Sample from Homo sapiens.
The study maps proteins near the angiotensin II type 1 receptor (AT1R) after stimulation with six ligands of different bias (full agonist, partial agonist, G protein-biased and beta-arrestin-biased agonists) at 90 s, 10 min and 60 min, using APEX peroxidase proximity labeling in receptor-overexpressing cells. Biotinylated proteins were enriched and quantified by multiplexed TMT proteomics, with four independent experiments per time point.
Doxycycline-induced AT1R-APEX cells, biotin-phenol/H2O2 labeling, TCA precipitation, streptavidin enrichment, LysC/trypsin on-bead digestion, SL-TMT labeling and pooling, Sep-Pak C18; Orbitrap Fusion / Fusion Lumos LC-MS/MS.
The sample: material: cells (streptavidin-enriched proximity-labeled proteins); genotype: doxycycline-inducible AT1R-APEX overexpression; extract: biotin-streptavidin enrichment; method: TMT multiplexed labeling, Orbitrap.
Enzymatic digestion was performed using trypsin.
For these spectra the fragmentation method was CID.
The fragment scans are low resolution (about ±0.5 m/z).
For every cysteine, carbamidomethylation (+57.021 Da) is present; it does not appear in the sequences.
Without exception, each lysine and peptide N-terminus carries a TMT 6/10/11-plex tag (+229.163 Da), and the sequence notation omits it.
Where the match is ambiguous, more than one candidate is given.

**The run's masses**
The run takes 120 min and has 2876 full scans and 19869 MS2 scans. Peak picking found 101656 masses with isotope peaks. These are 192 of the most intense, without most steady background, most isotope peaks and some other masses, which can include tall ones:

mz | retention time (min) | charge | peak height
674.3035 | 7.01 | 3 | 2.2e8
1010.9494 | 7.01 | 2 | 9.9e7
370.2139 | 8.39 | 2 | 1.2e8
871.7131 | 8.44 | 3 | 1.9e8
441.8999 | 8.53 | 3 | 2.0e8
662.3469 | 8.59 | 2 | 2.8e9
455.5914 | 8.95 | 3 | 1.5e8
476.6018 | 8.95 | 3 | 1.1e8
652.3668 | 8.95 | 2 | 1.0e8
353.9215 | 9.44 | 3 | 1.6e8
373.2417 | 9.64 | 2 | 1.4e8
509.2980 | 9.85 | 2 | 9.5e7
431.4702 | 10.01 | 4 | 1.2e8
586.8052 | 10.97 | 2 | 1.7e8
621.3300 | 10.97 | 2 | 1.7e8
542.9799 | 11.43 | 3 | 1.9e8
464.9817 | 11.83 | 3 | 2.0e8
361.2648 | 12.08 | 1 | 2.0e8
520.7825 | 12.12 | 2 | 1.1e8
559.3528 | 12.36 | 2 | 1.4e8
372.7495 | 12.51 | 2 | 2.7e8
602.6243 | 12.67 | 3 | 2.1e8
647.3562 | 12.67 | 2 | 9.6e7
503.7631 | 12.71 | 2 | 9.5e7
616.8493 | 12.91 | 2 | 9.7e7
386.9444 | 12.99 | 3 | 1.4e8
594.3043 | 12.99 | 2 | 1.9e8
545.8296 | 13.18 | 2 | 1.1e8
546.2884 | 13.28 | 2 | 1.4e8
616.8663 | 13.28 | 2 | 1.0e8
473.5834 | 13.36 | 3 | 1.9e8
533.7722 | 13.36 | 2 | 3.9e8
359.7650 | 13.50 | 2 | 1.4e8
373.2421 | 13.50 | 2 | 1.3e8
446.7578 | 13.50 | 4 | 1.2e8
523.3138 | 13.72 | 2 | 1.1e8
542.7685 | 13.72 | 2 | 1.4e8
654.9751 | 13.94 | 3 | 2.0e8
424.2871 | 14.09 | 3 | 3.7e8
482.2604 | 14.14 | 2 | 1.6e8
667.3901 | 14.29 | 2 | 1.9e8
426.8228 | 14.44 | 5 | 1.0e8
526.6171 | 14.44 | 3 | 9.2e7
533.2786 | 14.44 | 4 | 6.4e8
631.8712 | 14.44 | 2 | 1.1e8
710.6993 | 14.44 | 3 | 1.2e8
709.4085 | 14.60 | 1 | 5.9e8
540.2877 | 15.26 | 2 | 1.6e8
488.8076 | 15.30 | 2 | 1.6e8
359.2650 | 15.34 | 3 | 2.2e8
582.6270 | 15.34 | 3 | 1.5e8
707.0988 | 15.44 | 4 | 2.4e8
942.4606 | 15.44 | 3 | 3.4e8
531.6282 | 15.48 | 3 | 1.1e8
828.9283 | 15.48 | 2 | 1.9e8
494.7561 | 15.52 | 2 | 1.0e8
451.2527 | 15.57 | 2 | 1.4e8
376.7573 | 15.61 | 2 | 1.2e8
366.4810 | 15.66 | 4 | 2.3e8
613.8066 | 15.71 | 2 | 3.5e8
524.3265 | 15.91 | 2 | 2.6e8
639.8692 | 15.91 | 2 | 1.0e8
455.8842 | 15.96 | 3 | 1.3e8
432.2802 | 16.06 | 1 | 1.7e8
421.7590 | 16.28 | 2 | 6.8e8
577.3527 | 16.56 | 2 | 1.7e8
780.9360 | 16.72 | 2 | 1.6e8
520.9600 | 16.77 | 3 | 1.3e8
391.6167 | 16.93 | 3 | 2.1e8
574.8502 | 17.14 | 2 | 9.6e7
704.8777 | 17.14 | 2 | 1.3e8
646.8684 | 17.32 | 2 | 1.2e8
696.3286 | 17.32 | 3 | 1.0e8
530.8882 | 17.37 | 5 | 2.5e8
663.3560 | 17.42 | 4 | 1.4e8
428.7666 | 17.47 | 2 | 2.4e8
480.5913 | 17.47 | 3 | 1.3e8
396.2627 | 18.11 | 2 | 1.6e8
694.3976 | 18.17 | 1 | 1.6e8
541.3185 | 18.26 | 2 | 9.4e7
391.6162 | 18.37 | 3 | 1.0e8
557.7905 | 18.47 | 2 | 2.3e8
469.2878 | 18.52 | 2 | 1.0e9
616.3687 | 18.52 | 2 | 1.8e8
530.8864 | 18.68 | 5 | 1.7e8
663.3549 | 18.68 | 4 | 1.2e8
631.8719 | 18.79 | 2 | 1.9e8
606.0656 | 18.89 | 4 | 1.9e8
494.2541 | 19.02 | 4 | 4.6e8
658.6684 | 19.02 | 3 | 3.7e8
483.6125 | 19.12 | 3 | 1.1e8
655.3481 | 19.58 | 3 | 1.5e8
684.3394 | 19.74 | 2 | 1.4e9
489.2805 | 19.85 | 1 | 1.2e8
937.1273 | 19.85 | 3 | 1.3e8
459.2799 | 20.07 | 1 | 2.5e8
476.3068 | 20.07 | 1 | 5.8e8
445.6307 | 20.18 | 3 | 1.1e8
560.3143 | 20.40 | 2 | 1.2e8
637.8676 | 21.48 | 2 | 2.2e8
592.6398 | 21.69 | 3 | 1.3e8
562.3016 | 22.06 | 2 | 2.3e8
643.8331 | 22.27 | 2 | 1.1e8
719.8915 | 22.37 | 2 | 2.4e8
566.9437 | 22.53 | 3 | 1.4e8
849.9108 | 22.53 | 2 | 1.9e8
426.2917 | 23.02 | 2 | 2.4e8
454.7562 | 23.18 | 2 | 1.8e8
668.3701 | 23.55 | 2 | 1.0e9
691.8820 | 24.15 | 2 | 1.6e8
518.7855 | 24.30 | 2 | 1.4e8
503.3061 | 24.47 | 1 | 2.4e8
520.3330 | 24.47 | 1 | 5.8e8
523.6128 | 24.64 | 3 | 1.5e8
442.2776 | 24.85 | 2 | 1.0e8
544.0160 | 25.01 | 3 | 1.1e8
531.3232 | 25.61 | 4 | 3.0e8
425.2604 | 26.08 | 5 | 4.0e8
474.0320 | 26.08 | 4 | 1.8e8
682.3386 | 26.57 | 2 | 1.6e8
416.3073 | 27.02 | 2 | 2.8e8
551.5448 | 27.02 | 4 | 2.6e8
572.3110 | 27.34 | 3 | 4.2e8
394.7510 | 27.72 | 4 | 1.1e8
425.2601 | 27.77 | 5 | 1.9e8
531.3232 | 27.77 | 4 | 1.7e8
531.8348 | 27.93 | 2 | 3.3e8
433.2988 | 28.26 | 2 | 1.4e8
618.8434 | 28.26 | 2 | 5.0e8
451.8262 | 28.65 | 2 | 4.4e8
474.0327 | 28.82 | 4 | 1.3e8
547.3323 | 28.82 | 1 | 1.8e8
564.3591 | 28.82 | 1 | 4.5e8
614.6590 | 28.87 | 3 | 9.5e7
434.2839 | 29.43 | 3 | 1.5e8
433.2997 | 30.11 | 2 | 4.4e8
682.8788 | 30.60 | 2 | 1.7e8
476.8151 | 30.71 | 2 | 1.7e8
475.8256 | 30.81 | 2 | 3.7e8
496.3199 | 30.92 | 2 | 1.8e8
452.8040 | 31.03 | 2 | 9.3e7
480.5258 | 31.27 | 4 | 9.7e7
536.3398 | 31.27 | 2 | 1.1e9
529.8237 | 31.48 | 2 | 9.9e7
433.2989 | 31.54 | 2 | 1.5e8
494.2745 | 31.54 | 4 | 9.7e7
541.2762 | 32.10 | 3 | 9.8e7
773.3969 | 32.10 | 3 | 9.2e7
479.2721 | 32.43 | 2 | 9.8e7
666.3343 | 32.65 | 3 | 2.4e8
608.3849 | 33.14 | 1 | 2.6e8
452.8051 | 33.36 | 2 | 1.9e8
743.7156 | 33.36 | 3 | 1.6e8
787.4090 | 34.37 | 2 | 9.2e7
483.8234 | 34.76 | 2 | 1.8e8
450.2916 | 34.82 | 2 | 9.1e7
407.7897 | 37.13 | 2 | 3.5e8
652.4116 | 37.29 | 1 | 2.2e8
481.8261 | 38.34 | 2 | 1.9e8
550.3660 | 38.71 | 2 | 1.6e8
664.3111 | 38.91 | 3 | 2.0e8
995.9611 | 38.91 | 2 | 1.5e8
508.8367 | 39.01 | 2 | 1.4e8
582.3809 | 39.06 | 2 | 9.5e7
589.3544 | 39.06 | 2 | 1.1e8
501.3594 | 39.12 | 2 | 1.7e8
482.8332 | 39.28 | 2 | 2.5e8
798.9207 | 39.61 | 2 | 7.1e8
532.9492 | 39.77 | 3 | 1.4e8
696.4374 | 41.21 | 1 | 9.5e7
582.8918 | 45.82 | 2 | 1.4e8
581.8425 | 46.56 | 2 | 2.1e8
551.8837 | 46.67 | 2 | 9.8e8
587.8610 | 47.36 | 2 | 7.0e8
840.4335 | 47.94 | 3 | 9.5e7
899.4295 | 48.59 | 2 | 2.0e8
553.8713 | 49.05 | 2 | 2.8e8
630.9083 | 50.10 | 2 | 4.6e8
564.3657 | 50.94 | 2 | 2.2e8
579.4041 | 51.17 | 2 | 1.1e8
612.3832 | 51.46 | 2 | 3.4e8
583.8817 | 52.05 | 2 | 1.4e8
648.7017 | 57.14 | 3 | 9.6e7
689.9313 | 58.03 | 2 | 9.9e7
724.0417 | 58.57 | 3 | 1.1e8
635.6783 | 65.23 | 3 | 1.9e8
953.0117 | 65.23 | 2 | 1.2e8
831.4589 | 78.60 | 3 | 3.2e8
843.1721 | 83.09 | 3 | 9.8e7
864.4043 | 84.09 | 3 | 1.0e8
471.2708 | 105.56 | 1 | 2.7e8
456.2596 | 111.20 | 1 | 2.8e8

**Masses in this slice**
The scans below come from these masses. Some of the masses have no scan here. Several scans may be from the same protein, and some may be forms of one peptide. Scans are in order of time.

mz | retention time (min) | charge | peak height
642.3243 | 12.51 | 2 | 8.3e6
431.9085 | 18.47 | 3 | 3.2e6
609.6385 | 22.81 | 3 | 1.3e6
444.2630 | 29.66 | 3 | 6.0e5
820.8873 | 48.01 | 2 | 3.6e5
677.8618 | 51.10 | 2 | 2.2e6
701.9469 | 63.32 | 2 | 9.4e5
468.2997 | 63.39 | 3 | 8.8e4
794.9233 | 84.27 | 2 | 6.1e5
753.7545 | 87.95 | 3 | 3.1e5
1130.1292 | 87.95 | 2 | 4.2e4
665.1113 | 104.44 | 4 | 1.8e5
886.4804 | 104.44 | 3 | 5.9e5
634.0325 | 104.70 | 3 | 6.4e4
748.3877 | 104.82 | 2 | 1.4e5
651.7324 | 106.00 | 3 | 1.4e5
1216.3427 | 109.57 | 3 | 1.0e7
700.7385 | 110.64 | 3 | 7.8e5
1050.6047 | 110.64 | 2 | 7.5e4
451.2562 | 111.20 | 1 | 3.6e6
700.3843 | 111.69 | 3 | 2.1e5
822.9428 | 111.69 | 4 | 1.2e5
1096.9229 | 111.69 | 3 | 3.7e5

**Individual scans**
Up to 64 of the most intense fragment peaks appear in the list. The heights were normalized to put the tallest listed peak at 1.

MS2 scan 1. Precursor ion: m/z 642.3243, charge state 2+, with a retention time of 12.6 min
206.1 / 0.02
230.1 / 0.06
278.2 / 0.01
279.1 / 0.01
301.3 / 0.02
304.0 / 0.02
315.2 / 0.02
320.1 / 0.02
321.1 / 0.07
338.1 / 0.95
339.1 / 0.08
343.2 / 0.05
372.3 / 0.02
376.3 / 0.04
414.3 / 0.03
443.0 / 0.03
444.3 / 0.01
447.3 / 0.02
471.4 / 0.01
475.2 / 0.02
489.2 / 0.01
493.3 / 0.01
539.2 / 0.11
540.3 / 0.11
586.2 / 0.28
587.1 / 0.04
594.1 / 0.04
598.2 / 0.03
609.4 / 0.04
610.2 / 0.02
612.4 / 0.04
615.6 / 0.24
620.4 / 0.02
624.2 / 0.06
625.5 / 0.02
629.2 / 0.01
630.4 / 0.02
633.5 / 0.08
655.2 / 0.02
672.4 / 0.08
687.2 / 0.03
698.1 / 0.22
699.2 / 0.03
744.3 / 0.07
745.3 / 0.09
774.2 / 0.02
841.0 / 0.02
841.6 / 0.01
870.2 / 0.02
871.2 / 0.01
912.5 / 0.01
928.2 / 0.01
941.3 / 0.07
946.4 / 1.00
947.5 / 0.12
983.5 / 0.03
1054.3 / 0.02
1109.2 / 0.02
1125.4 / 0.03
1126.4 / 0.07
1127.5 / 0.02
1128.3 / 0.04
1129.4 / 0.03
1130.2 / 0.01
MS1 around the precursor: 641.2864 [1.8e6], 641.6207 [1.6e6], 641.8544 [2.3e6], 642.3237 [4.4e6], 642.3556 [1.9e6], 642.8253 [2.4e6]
Peak assignments: y2 +YR 338.1 | y6 698.1 | y8 +GD 870.2 | y9 +A 941.3 | b1 +I 343.2 | b2 +A 414.3 | b4 +GD 586.2 | b5 +T 687.2 | b8 +SGD 946.4 | y2-NH3 321.1 | a1 315.2 | b4 iso1 587.1 | y6 iso1 699.2 | y8 iso1 871.2 | b8 iso1 947.5
Top hit: IAGDTSGDYR
Est. probability: 99%
From: Annexin A7 (ANXA7, P20073)

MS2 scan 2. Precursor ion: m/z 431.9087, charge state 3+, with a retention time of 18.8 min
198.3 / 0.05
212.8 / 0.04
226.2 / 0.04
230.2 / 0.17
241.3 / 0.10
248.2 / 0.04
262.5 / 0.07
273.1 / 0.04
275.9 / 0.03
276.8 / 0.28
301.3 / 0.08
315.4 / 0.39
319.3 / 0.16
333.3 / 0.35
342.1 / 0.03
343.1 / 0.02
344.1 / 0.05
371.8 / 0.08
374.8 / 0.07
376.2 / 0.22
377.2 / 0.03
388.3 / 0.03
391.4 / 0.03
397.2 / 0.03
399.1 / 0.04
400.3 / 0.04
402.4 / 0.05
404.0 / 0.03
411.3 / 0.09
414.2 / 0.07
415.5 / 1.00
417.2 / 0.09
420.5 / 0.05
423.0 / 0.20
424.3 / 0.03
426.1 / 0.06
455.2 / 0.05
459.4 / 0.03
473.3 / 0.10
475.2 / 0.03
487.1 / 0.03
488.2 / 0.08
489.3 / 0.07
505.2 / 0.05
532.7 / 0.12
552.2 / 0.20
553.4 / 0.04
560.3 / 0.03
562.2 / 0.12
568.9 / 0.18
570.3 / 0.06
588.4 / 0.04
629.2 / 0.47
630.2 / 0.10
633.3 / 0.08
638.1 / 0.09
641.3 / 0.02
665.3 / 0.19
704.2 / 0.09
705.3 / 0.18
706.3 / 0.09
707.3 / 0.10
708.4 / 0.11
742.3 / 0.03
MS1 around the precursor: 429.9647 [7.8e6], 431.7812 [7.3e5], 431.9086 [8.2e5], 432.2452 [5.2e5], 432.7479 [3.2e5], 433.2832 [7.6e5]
Peak assignments: y3 +LER 417.2 | y5 +PD 629.2 | y5++ 315.4 | y6 +L 742.3 | y6++ 371.8 | b3++ +GHG 241.3 | b4 +A 552.2 | b4++ 276.8 | b5 +L 665.3 | b5++ 333.3 | b4 iso1 553.4 | y5 iso1 630.2
Top hit: GHGALPDLER
Est. probability: 99%
From: Transmembrane protein 132E (TMEM132E, Q6IEE7)

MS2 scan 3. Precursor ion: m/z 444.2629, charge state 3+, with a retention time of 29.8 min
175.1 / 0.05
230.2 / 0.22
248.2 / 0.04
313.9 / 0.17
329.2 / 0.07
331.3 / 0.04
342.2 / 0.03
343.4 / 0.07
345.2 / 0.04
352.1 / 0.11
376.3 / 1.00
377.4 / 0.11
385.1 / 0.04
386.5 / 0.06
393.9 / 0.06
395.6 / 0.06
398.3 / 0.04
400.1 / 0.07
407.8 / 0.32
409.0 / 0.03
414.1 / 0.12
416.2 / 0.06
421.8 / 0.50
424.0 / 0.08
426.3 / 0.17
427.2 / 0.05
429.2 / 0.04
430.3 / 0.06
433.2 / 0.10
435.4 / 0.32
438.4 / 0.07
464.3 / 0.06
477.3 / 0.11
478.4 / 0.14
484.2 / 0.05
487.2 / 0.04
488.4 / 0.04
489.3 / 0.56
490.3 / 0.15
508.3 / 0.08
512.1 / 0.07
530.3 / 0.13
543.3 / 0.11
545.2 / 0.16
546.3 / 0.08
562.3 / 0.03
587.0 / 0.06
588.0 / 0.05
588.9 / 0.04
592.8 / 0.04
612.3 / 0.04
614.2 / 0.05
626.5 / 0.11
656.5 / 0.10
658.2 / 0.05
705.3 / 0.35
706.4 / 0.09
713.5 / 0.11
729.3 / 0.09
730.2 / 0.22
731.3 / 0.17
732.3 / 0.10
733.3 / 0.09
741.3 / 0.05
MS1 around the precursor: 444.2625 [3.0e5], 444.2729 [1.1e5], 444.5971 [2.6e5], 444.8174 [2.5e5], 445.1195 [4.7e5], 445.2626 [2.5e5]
Peak assignments: none
Top hit: unknown

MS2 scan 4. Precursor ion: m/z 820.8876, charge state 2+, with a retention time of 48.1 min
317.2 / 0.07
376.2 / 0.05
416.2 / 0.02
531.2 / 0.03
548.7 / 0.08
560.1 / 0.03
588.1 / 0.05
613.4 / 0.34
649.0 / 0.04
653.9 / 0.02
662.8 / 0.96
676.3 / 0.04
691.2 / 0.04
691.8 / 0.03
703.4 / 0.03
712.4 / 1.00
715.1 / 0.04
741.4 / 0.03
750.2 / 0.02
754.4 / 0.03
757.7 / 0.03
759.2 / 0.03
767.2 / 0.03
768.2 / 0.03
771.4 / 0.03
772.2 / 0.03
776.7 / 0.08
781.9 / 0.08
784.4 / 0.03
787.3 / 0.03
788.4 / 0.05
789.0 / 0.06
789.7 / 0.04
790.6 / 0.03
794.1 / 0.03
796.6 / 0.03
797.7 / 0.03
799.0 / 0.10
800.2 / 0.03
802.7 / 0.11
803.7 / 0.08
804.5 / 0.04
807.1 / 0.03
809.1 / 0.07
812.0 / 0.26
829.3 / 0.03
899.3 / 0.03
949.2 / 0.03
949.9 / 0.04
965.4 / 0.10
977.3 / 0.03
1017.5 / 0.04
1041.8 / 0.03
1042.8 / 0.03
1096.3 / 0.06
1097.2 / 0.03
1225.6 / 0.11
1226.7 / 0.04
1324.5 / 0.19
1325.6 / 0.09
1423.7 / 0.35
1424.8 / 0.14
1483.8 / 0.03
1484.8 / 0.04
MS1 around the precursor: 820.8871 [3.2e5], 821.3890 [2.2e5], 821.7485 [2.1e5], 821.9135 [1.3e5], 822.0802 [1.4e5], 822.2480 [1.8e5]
Peak assignments: y3 +VQA 317.2 | y6 +MEV 676.3 | b3 +ADD 531.2 | b7 965.4 | b10 +MEV 1324.5 | b11 +V 1423.7 | b6-H2O 784.4 | y11 or b9 1225.6 | precursor-H2O++ 812.0 | b10 iso1 1325.6 | b11 iso1 1424.8
Top hit: ADDPSSYMEVVQA
Est. probability: 99%
From: Clathrin heavy chain 1 (CLTC, Q00610)

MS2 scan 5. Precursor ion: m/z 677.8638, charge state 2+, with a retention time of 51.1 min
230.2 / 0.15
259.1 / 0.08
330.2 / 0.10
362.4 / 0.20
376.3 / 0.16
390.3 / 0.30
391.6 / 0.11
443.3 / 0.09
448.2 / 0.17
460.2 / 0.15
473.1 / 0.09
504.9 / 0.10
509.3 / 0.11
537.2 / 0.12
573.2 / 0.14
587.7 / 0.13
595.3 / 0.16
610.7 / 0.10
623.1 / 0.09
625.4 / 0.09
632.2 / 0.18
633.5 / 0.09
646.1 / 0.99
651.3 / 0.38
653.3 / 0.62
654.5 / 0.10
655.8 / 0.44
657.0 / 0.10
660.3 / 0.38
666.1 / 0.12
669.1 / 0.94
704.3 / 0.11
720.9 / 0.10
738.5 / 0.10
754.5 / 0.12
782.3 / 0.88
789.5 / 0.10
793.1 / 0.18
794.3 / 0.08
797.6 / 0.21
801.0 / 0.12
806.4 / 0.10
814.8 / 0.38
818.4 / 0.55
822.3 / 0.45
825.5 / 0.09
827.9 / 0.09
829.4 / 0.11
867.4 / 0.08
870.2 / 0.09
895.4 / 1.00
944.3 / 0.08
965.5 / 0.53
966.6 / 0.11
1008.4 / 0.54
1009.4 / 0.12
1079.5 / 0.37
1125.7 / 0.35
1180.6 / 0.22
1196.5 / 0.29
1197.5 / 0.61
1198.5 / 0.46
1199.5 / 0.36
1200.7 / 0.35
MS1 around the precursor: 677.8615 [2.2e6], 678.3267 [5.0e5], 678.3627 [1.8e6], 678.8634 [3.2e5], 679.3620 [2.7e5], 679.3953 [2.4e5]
Peak assignments: y4 460.2 | y5 +I 573.2 | y6 +M 704.3 | y7 +N 818.4 | y8 +F 965.5 | b1 +C 390.3 | b2 +F 537.2 | b3 +N 651.3 | b4 +M 782.3 | b5 +I 895.4 | b6 +L 1008.4 | b7 +A 1079.5 | b8 +T 1180.6 | y2-NH3 259.1 | y4-NH3 443.3 | a2 509.3 | a5 867.4 | precursor-H2O++ 669.1 | y8 iso1 966.6 | b6 iso1 1009.4
Top hit: CFNMILATR
Est. probability: 99%
From: Annexin A7 (ANXA7, P20073)

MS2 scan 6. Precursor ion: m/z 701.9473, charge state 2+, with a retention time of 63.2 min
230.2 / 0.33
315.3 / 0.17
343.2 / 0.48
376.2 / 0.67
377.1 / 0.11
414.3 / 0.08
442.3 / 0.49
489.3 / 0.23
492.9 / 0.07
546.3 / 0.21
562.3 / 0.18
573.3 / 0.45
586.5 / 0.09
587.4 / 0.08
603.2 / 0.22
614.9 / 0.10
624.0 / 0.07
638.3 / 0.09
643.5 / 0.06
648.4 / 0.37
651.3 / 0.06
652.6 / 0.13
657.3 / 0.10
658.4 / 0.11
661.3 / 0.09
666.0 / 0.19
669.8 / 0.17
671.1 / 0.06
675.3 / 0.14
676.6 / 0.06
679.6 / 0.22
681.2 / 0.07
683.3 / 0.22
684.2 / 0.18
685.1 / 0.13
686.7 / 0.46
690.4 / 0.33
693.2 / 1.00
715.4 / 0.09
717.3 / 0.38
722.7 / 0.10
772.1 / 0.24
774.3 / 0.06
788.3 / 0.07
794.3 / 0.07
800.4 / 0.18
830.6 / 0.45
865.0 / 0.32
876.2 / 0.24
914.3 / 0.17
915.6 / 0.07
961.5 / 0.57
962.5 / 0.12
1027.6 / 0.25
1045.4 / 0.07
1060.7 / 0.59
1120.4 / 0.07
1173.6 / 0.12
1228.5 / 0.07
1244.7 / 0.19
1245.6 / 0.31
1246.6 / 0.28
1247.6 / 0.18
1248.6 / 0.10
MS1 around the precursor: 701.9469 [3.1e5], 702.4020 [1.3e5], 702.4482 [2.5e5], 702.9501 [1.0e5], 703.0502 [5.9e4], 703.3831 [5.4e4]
Peak assignments: y1 +K 376.2 | y2 +L 489.3 | y3 +N 603.2 | y4 +N 717.3 | y5 +L 830.6 | y6 +M 961.5 | y7 +V 1060.7 | b1 +L 343.2 | b2 +V 442.3 | b3 +M 573.3 | b5 +LN 800.4 | b6 +N 914.3 | b7 +L 1027.6 | a1 315.3 | a2 414.3 | a4 658.4 | precursor-H2O++ 693.2 | y1 iso1 377.1 | y6 iso1 962.5
Top hit: LVMLNNLK
Est. probability: 99%
From: Volume-regulated anion channel subunit LRRC8C (LRRC8C, Q8TDW0)

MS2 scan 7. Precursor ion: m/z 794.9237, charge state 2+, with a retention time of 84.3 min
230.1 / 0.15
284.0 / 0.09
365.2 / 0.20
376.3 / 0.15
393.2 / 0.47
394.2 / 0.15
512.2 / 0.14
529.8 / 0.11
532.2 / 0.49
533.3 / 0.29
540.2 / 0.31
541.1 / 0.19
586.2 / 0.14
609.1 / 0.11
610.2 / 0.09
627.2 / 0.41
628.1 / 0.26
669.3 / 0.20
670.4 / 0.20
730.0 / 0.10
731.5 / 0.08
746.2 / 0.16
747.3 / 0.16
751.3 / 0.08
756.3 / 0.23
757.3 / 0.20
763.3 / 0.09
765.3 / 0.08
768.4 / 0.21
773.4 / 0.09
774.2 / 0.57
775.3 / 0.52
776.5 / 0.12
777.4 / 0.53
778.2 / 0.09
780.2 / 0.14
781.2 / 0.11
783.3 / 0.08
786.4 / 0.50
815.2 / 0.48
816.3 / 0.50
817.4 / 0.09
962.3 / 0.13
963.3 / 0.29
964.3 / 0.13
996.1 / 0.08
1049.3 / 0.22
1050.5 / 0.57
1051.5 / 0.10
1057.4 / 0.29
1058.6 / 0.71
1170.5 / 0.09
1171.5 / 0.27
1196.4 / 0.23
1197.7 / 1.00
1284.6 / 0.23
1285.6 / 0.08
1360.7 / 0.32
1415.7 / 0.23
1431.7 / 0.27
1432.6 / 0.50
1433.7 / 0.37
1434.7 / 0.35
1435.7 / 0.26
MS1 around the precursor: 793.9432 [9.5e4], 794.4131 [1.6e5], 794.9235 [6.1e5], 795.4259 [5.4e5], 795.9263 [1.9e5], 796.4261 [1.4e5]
Peak assignments: y4 532.2 | y7 +PGE 815.2 | y8 +F 962.3 | y9 +S 1049.3 | y10 +F 1196.4 | b1 +Y 393.2 | b2 +F 540.2 | b3 +S 627.2 | b4 +F 774.2 | b7 +PGE 1057.4 | b8 +L 1170.5 | b3-H2O 609.1 | b4-H2O 756.3 | a1 365.2 | a2 512.2 | a4 746.2 | b1 iso1 394.2
Top hit: YFSFPGELLMR
Est. probability: 99%
From: Excitatory amino acid transporter 1 (SLC1A3, P43003) (or a close relative)

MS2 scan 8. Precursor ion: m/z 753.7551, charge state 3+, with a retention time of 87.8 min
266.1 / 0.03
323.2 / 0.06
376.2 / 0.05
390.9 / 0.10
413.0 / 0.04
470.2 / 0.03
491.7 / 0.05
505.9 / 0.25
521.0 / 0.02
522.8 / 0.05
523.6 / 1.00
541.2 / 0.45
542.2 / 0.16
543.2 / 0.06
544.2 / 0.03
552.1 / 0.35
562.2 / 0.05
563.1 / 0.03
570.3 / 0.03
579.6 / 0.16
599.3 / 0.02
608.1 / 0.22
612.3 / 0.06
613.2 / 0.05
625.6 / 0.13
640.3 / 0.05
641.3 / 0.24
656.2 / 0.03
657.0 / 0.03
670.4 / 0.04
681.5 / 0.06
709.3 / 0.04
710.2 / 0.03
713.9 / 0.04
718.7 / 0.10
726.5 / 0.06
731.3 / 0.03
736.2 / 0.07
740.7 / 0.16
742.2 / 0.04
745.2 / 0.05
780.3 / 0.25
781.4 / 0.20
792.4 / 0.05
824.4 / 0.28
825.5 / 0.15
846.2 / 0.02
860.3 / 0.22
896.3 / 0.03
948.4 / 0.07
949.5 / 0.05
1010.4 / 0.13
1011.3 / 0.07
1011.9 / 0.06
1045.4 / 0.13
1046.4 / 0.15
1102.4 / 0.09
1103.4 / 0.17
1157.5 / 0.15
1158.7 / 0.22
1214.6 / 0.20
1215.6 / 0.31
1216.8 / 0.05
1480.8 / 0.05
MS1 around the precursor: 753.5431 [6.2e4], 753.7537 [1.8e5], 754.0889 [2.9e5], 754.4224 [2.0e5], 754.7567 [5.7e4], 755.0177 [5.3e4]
Peak assignments: y5 541.2 | y8 +PAA 780.3 | y8++ 390.9 | y10 +PA 948.4 | y11 +P 1045.4 | y11++ 523.6 | y12 +G 1102.4 | y12++ 552.1 | y13++ +F 625.6 | y14++ +W 718.7 | b4 640.3 | b6 +LA 824.4 | b7 +W 1010.4 | b7++ 505.9 | b8 +F 1157.5 | b9 +G 1214.6 | b12++ +PPA 740.7 | b15++ +PAA 860.3 | y14-H2O++ 709.3 | b12-H2O++ 731.3 | y5 iso1 542.2 | b6 iso1 825.5 | y10 iso1 949.5 | b7 iso1 1011.3
Top hit: AELPLAWFGPPAPAAPPTAR
Est. probability: 99%
From: Transmembrane protein 132E (TMEM132E, Q6IEE7)

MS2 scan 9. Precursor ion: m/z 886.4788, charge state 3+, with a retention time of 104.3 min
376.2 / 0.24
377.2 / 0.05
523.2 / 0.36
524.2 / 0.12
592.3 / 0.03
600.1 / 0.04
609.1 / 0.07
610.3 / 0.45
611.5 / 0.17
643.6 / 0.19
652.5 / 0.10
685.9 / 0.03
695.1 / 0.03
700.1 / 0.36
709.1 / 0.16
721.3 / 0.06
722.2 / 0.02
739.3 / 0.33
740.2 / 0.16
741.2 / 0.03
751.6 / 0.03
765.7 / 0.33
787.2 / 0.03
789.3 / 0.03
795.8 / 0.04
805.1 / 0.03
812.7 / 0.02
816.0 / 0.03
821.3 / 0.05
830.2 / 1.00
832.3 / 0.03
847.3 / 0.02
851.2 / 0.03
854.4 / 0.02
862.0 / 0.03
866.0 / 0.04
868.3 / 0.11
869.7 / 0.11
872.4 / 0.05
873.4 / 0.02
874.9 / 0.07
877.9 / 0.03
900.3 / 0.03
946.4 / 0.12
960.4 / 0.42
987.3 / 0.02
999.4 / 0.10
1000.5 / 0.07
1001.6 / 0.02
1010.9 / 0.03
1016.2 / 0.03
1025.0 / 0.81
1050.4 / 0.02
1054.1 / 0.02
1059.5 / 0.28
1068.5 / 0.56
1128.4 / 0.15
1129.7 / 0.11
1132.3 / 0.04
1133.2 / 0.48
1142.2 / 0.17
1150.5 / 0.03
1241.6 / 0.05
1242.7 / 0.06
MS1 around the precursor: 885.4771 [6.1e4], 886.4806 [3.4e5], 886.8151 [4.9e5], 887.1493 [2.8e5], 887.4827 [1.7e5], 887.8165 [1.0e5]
Peak assignments: y1 +K 376.2 | y2 +F 523.2 | y3 +S 610.3 | y4 +E 739.3 | y6 +LF 999.4 | y7 +E 1128.4 | y8 +I 1241.6 | y17++ 1133.2 | b4 787.2 | b5 +L 900.3 | b9++ 652.5 | b10++ +L 709.1 | b11++ +I 765.7 | b12++ +E 830.2 | b14++ +LF 960.4 | b15++ +E 1025.0 | b16++ +S 1068.5 | y3-H2O 592.3 | y5-H2O 868.3 | a5 872.4 | b9-H2O++ or b9-NH3++ 643.6 | b16-NH3++ or b16-H2O++ 1059.5 | y1 iso1 377.2 | y2 iso1 524.2 | y4 iso1 740.2 | y6 iso1 1000.5
Top hit: YHEQLSTQSLIELFESFK
Est. probability: 99%
From: Clathrin heavy chain 1 (CLTC, Q00610)

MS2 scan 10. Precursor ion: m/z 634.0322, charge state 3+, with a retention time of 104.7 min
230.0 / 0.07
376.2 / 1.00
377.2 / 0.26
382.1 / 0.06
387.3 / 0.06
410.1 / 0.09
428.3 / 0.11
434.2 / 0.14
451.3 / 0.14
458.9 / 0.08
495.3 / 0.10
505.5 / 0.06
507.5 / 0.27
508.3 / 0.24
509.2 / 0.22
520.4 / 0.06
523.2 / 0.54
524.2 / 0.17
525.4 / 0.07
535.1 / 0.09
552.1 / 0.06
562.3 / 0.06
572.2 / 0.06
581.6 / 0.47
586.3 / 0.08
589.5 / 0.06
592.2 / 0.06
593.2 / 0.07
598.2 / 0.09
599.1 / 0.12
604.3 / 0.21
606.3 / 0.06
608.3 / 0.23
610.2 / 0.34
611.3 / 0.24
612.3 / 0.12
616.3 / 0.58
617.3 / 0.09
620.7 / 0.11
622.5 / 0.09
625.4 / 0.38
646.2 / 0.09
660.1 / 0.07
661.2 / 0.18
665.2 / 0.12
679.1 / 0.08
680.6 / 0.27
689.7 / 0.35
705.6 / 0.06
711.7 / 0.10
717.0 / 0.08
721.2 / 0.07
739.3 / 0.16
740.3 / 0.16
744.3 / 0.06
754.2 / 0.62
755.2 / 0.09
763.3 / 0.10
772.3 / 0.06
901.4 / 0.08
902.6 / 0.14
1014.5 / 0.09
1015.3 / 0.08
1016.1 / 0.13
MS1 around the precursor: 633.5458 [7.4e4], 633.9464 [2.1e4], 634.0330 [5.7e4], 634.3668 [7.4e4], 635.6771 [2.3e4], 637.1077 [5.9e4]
Compared with scan 9, this peptide measures about 757.34 Da lighter. Shared peaks include scan 9's y1, y2, y3 and y4. Shifted by that mass, divided by the ion's charge: that scan's b12++ to 451.3 (b6++ here), b14++ to 581.6 (b8++ here), b15++ to 646.2 (b9++ here), b16++ to 689.7 (b10++ here).
Peak assignments: y1 +K 376.2 | y2 +F 523.2 | y3 +S 610.2 | y4 +E 739.3 | b5 772.3 | b6 +E 901.4 | b6++ 451.3 | b7 +L 1014.5 | b8++ +F 581.6 | b9++ +E 646.2 | b10++ +S 689.7 | b11++ +F 763.3 | y3-H2O 592.2 | y3-NH3 593.2 | b8-H2O++ 572.2 | y1 iso1 377.2 | y2 iso1 524.2
Top hit: TQSLIELFESFK
Est. probability: 99%
From: Clathrin heavy chain 1 (CLTC, Q00610)

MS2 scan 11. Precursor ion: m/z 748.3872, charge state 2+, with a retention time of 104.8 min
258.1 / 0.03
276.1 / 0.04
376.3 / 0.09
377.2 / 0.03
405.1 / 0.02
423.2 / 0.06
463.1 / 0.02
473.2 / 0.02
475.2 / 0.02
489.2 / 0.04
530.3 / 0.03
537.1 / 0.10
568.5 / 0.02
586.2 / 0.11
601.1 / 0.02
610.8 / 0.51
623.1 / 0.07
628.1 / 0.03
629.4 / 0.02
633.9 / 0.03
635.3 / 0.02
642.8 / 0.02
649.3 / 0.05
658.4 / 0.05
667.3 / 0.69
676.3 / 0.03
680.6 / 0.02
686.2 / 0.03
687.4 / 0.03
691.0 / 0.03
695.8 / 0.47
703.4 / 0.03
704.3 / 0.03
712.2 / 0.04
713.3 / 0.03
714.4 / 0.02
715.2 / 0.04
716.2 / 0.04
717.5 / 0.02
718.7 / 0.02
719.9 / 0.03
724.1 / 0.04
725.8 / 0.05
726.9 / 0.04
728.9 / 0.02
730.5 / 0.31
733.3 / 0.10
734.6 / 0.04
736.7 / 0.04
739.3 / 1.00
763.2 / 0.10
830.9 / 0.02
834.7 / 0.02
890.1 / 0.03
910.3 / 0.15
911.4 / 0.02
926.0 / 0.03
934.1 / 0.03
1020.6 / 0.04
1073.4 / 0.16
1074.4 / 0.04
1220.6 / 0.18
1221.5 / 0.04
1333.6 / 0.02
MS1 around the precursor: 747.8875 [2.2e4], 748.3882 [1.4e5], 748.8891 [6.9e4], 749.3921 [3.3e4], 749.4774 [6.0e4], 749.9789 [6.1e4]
Peak assignments: y3 +LGS 276.1 | y4 +F 423.2 | y5 +Y 586.2 | y6 +F 733.3 | b5 763.2 | b6 +F 910.3 | b7 +Y 1073.4 | b8 +F 1220.6 | b9 +L 1333.6 | y3-H2O 258.1 | y4-H2O 405.1 | y6-H2O 715.2 | precursor-H2O++ 739.3 | b6 iso1 911.4 | b7 iso1 1074.4 | b8 iso1 1221.5
Top hit: SFEGLFYFLGS
Est. probability: 99%
From: Clathrin heavy chain 1 (CLTC, Q00610)

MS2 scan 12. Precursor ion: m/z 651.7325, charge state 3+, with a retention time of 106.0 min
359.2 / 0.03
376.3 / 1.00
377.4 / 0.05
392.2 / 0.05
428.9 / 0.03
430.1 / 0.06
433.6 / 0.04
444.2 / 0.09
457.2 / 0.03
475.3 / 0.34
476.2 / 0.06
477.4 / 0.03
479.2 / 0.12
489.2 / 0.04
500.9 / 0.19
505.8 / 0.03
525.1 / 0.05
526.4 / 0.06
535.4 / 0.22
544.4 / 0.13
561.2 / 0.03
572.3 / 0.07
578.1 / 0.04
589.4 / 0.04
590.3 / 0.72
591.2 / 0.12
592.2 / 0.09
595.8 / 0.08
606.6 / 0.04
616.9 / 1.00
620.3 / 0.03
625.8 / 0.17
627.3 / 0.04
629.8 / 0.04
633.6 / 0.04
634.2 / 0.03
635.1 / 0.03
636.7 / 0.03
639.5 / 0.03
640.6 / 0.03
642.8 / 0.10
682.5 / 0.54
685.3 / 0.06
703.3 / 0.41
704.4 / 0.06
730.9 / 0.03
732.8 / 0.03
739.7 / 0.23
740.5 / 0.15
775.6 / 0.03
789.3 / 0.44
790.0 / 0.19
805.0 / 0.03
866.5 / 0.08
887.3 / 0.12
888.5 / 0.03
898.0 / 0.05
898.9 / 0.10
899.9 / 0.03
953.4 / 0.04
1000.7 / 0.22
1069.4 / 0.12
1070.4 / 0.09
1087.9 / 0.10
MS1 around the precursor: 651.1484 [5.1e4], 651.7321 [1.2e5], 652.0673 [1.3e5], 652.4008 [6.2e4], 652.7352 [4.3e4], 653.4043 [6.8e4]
Peak assignments: y1 +K 376.3 | y2 +V 475.3 | y3 +D 590.3 | y4 +L 703.3 | y5 +Y 866.5 | y6 +S 953.4 | b4 627.3 | b6 +LF 887.3 | b6++ 444.2 | b7 +L 1000.7 | b7++ 500.9 | b8 +S 1087.9 | b8++ 544.4 | b9++ +Y 625.8 | b10++ +L 682.5 | b12++ +DV 789.3 | y3-H2O 572.3 | b8-H2O++ 535.4 | b9-H2O++ 616.9 | y1 iso1 377.4 | y2 iso1 476.2 | y3 iso1 591.2 | y4 iso1 704.4 | b6 iso1 888.5
Top hit: IGNLLFLSYLDVK
Est. probability: 99%
From: Volume-regulated anion channel subunit LRRC8C (LRRC8C, Q8TDW0)

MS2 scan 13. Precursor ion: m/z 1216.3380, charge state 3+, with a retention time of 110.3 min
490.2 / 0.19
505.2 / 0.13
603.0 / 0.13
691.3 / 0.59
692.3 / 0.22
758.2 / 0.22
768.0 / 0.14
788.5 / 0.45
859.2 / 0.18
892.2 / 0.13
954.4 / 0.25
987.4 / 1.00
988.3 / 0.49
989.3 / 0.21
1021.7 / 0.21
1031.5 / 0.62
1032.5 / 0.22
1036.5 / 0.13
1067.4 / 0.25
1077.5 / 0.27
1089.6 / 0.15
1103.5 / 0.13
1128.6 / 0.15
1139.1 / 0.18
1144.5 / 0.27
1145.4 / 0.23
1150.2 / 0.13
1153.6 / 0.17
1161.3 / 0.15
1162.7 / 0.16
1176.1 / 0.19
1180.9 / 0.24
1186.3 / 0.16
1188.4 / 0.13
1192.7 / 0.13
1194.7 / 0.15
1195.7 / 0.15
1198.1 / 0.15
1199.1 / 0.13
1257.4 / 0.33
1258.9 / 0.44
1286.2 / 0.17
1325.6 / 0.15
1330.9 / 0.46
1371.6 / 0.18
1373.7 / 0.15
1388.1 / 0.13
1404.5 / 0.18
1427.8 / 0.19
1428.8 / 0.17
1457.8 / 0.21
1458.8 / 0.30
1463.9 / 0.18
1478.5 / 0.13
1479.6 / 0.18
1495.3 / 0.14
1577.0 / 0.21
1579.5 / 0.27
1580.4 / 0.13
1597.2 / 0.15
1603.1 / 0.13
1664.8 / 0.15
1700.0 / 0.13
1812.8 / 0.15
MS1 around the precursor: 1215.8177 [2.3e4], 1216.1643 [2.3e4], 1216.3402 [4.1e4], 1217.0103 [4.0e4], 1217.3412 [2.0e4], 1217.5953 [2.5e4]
Peak assignments: y2 +NK 490.2 | y9 1258.9 | y10 +I 1371.6 | y22++ 1330.9 | b2 +FQ 505.2 | b4 +SV 691.3 | b7 +PAQ 987.4 | b12 1457.8 | b17++ 1036.5 | b25++ 1458.8 | b27++ +QL 1579.5 | y8-NH3 1128.6 | b20-H2O++ 1186.3 | y5 or b5 788.5 | b4 iso1 692.3 | b7 iso1 988.3
Top hit: FQSVPAQPGQTSPLLQYFGILLDQ(deam)GQLNK
Est. probability: 45%
Other candidates: FQSVPAQPGQTSPLLQ(deam)YFGILLDQGQLNK 25%; FQSVPAQPGQ(deam)TSPLLQYFGILLDQGQLNK 5%
From: Clathrin heavy chain 1 (CLTC, Q00610), if the peptide is right

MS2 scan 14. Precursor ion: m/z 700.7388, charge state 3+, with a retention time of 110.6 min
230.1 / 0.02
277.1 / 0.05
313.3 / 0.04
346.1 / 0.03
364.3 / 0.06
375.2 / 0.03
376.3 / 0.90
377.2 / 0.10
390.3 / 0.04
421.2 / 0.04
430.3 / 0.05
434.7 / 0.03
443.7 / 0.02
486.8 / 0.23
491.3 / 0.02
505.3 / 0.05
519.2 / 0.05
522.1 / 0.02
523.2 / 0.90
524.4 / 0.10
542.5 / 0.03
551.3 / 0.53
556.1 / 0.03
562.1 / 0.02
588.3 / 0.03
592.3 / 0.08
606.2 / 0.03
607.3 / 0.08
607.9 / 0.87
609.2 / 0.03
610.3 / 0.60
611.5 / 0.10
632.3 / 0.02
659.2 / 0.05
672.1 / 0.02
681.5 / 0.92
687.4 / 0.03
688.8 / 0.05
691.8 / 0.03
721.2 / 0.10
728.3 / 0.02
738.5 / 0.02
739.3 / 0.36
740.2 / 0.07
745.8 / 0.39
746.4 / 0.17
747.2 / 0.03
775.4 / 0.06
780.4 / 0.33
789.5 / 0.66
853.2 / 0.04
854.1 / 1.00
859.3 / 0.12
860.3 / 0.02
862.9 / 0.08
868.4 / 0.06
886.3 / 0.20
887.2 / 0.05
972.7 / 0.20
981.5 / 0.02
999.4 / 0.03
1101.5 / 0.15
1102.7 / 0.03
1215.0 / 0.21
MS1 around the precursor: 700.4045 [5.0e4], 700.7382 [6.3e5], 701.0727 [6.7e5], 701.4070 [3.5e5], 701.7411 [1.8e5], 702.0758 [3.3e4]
Compared with scan 10, this peptide measures about 200.12 Da heavier. The peaks in common include scan 10's y1, y2, y3 and y4. Moved by the same mass, divided by the ion's charge: scan 10's b5 to 972.7 (b7 here), b6 to 1101.5 (b8 here), b6++ to 551.3 (b8++ here), b8++ to 681.5 (b10++ here), b10++ to 789.5 (b12++ here).
Peak assignments: y1 +K 376.3 | y2 +F 523.2 | y3 +S 610.3 | y4 +E 739.3 | y5 +F 886.3 | y5++ 443.7 | y6 +L 999.4 | b4 659.2 | b5 +S 746.4 | b6 +L 859.3 | b7 +I 972.7 | b7++ 486.8 | b8 +E 1101.5 | b8++ 551.3 | b9++ +L 607.9 | b10++ +F 681.5 | b11++ +E 745.8 | b12++ +S 789.5 | b13++ +F 862.9 | y2-H2O 505.3 | y3-H2O 592.3 | y5-H2O 868.4 | y6-H2O 981.5 | b5-H2O 728.3 | b12-H2O++ 780.4 | b13-H2O++ 854.1 | y10++ or y4-H2O 721.2 | y1 iso1 377.2 | y2 iso1 524.4 | y4 iso1 740.2 | b6 iso1 860.3 | y5 iso1 887.2 | b8 iso1 1102.7
Top hit: LSTQSLIELFESFK
Est. probability: 99%
From: Clathrin heavy chain 1 (CLTC, Q00610)

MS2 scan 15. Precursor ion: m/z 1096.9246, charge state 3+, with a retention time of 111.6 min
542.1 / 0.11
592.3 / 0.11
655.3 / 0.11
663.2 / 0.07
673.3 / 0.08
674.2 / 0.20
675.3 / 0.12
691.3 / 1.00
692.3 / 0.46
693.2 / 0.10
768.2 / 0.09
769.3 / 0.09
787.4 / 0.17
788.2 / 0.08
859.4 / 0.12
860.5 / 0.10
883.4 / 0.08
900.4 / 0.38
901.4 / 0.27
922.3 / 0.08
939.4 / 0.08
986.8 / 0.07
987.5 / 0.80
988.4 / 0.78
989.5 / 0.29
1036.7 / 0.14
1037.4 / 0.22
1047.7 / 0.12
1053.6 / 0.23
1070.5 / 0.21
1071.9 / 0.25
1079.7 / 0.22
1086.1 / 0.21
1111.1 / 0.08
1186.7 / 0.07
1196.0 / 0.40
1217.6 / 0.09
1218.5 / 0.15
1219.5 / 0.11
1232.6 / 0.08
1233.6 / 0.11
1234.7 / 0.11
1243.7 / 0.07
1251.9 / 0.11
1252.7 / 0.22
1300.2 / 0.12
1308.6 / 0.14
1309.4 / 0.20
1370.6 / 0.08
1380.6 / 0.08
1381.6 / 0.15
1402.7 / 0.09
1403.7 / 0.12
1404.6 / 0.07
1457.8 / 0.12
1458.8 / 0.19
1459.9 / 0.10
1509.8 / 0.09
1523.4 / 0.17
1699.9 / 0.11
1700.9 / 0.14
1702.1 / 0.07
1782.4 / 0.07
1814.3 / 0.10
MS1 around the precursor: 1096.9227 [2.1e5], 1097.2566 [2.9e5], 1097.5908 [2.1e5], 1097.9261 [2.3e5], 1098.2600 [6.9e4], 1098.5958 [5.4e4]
Peak assignments: y6 674.2 | y7 +L 787.4 | y8 +L 900.4 | y10 +GI 1070.5 | y11 +F 1217.6 | y12 +Y 1380.6 | b3 +FQS 592.3 | b4 +V 691.3 | b6 +PA 859.4 | b7 +Q 987.5 | b11 1370.6 | b12 +S 1457.8 | b17++ 1036.7 | b21++ 1251.9 | y8-NH3 883.4 | b4-H2O 673.3 | a4 663.2 | b4 iso1 692.3 | y7 iso1 788.2 | y8 iso1 901.4
Top hit: FQSVPAQPGQTSPLLQYFGILLDQGQLN
Est. probability: 90%
From: Clathrin heavy chain 1 (CLTC, Q00610)

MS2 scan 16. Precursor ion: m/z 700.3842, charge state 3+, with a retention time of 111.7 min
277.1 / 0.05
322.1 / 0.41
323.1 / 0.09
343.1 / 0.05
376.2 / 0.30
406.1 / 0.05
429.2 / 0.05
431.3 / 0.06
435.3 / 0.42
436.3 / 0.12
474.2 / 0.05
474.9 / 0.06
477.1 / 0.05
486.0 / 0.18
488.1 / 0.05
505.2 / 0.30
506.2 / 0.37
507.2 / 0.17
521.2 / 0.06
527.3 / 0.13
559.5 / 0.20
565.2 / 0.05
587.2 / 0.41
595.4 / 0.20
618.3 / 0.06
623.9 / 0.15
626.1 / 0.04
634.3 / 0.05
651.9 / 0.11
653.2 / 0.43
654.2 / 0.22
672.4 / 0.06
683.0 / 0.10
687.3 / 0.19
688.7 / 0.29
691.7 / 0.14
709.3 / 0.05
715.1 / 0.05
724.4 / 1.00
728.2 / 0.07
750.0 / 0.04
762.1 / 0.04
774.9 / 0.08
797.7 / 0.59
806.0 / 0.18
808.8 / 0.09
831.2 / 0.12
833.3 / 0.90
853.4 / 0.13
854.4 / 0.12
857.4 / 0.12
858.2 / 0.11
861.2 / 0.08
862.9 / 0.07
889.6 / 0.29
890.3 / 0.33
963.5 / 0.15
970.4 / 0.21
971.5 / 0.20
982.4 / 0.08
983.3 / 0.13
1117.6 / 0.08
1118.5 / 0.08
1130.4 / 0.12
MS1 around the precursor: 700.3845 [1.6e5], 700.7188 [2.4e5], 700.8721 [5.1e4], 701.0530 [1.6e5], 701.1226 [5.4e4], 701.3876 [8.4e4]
Peak assignments: y2 +FR 322.1 | y3 +I 435.3 | y4 +A 506.2 | y5 +F 653.2 | y6 +A 724.4 | y7 +E 853.4 | y8 +E 982.4 | y9++ +F 565.2 | b1 +I 343.1 | b3 +AI 527.3 | b6 +SNE 857.4 | b7 +L 970.4 | b8 +F 1117.6 | b8++ 559.5 | b9++ +E 623.9 | b10++ +E 688.7 | b12++ +AF 797.7 | b13++ +A 833.3 | b14++ +I 889.6 | y4-H2O 488.1 | y3 iso1 436.3 | y5 iso1 654.2
Top hit: IAISNELFEEAFAIFR
Est. probability: 99%
From: Clathrin heavy chain 1 (CLTC, Q00610)

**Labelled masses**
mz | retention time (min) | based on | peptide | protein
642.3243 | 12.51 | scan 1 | IAGDTSGDYR | ANXA7
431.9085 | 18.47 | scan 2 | GHGALPDLER | TMEM132E
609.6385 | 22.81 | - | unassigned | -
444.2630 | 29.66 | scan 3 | unassigned | -
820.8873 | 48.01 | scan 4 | ADDPSSYMEVVQA | CLTC
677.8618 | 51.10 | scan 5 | CFNMILATR | ANXA7
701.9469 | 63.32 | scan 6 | LVMLNNLK | LRRC8C
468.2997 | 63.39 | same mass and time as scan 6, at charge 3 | LVMLNNLK | LRRC8C
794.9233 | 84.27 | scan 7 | YFSFPGELLMR | SLC1A3 (or a close relative)
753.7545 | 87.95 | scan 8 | AELPLAWFGPPAPAAPPTAR | TMEM132E
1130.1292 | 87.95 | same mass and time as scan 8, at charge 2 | AELPLAWFGPPAPAAPPTAR | TMEM132E
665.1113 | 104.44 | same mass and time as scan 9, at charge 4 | YHEQLSTQSLIELFESFK | CLTC
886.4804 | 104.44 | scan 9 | YHEQLSTQSLIELFESFK | CLTC
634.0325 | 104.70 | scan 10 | TQSLIELFESFK | CLTC
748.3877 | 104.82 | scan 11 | SFEGLFYFLGS | CLTC
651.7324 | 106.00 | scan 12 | IGNLLFLSYLDVK | LRRC8C
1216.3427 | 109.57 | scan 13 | FQSVPAQPGQTSPLLQYFGILLDQ(deam)GQLNK (only a guess) | CLTC, if the peptide is right
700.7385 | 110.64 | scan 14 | LSTQSLIELFESFK | CLTC
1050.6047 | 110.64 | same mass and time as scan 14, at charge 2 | LSTQSLIELFESFK | CLTC
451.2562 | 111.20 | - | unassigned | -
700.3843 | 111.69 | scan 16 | IAISNELFEEAFAIFR | CLTC
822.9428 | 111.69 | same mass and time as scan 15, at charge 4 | FQSVPAQPGQTSPLLQYFGILLDQGQLN | CLTC
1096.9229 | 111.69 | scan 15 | FQSVPAQPGQTSPLLQYFGILLDQGQLN | CLTC

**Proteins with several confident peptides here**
- Scans 1 and 5: 2 peptides of Annexin A7 (ANXA7, P20073). These scans cover residues 363-371 and 470-479 of its 488 residues.
- Scans 2 and 8: 2 peptides of Transmembrane protein 132E (TMEM132E, Q6IEE7). These scans cover residues 193-212 and 417-426 of its 1074 residues.
- Scans 4, 9, 10, 11, 14, 15 and 16: 7 peptides of Clathrin heavy chain 1 (CLTC, Q00610). These scans cover residues 401-428, 689-717, 1058-1073 and 1131-1143 of its 1675 residues. Scan 13 may belong here too.
- Scans 6 and 12: 2 peptides of Volume-regulated anion channel subunit LRRC8C (LRRC8C, Q8TDW0). These scans cover residues 579-586 and 748-760 of its 803 residues.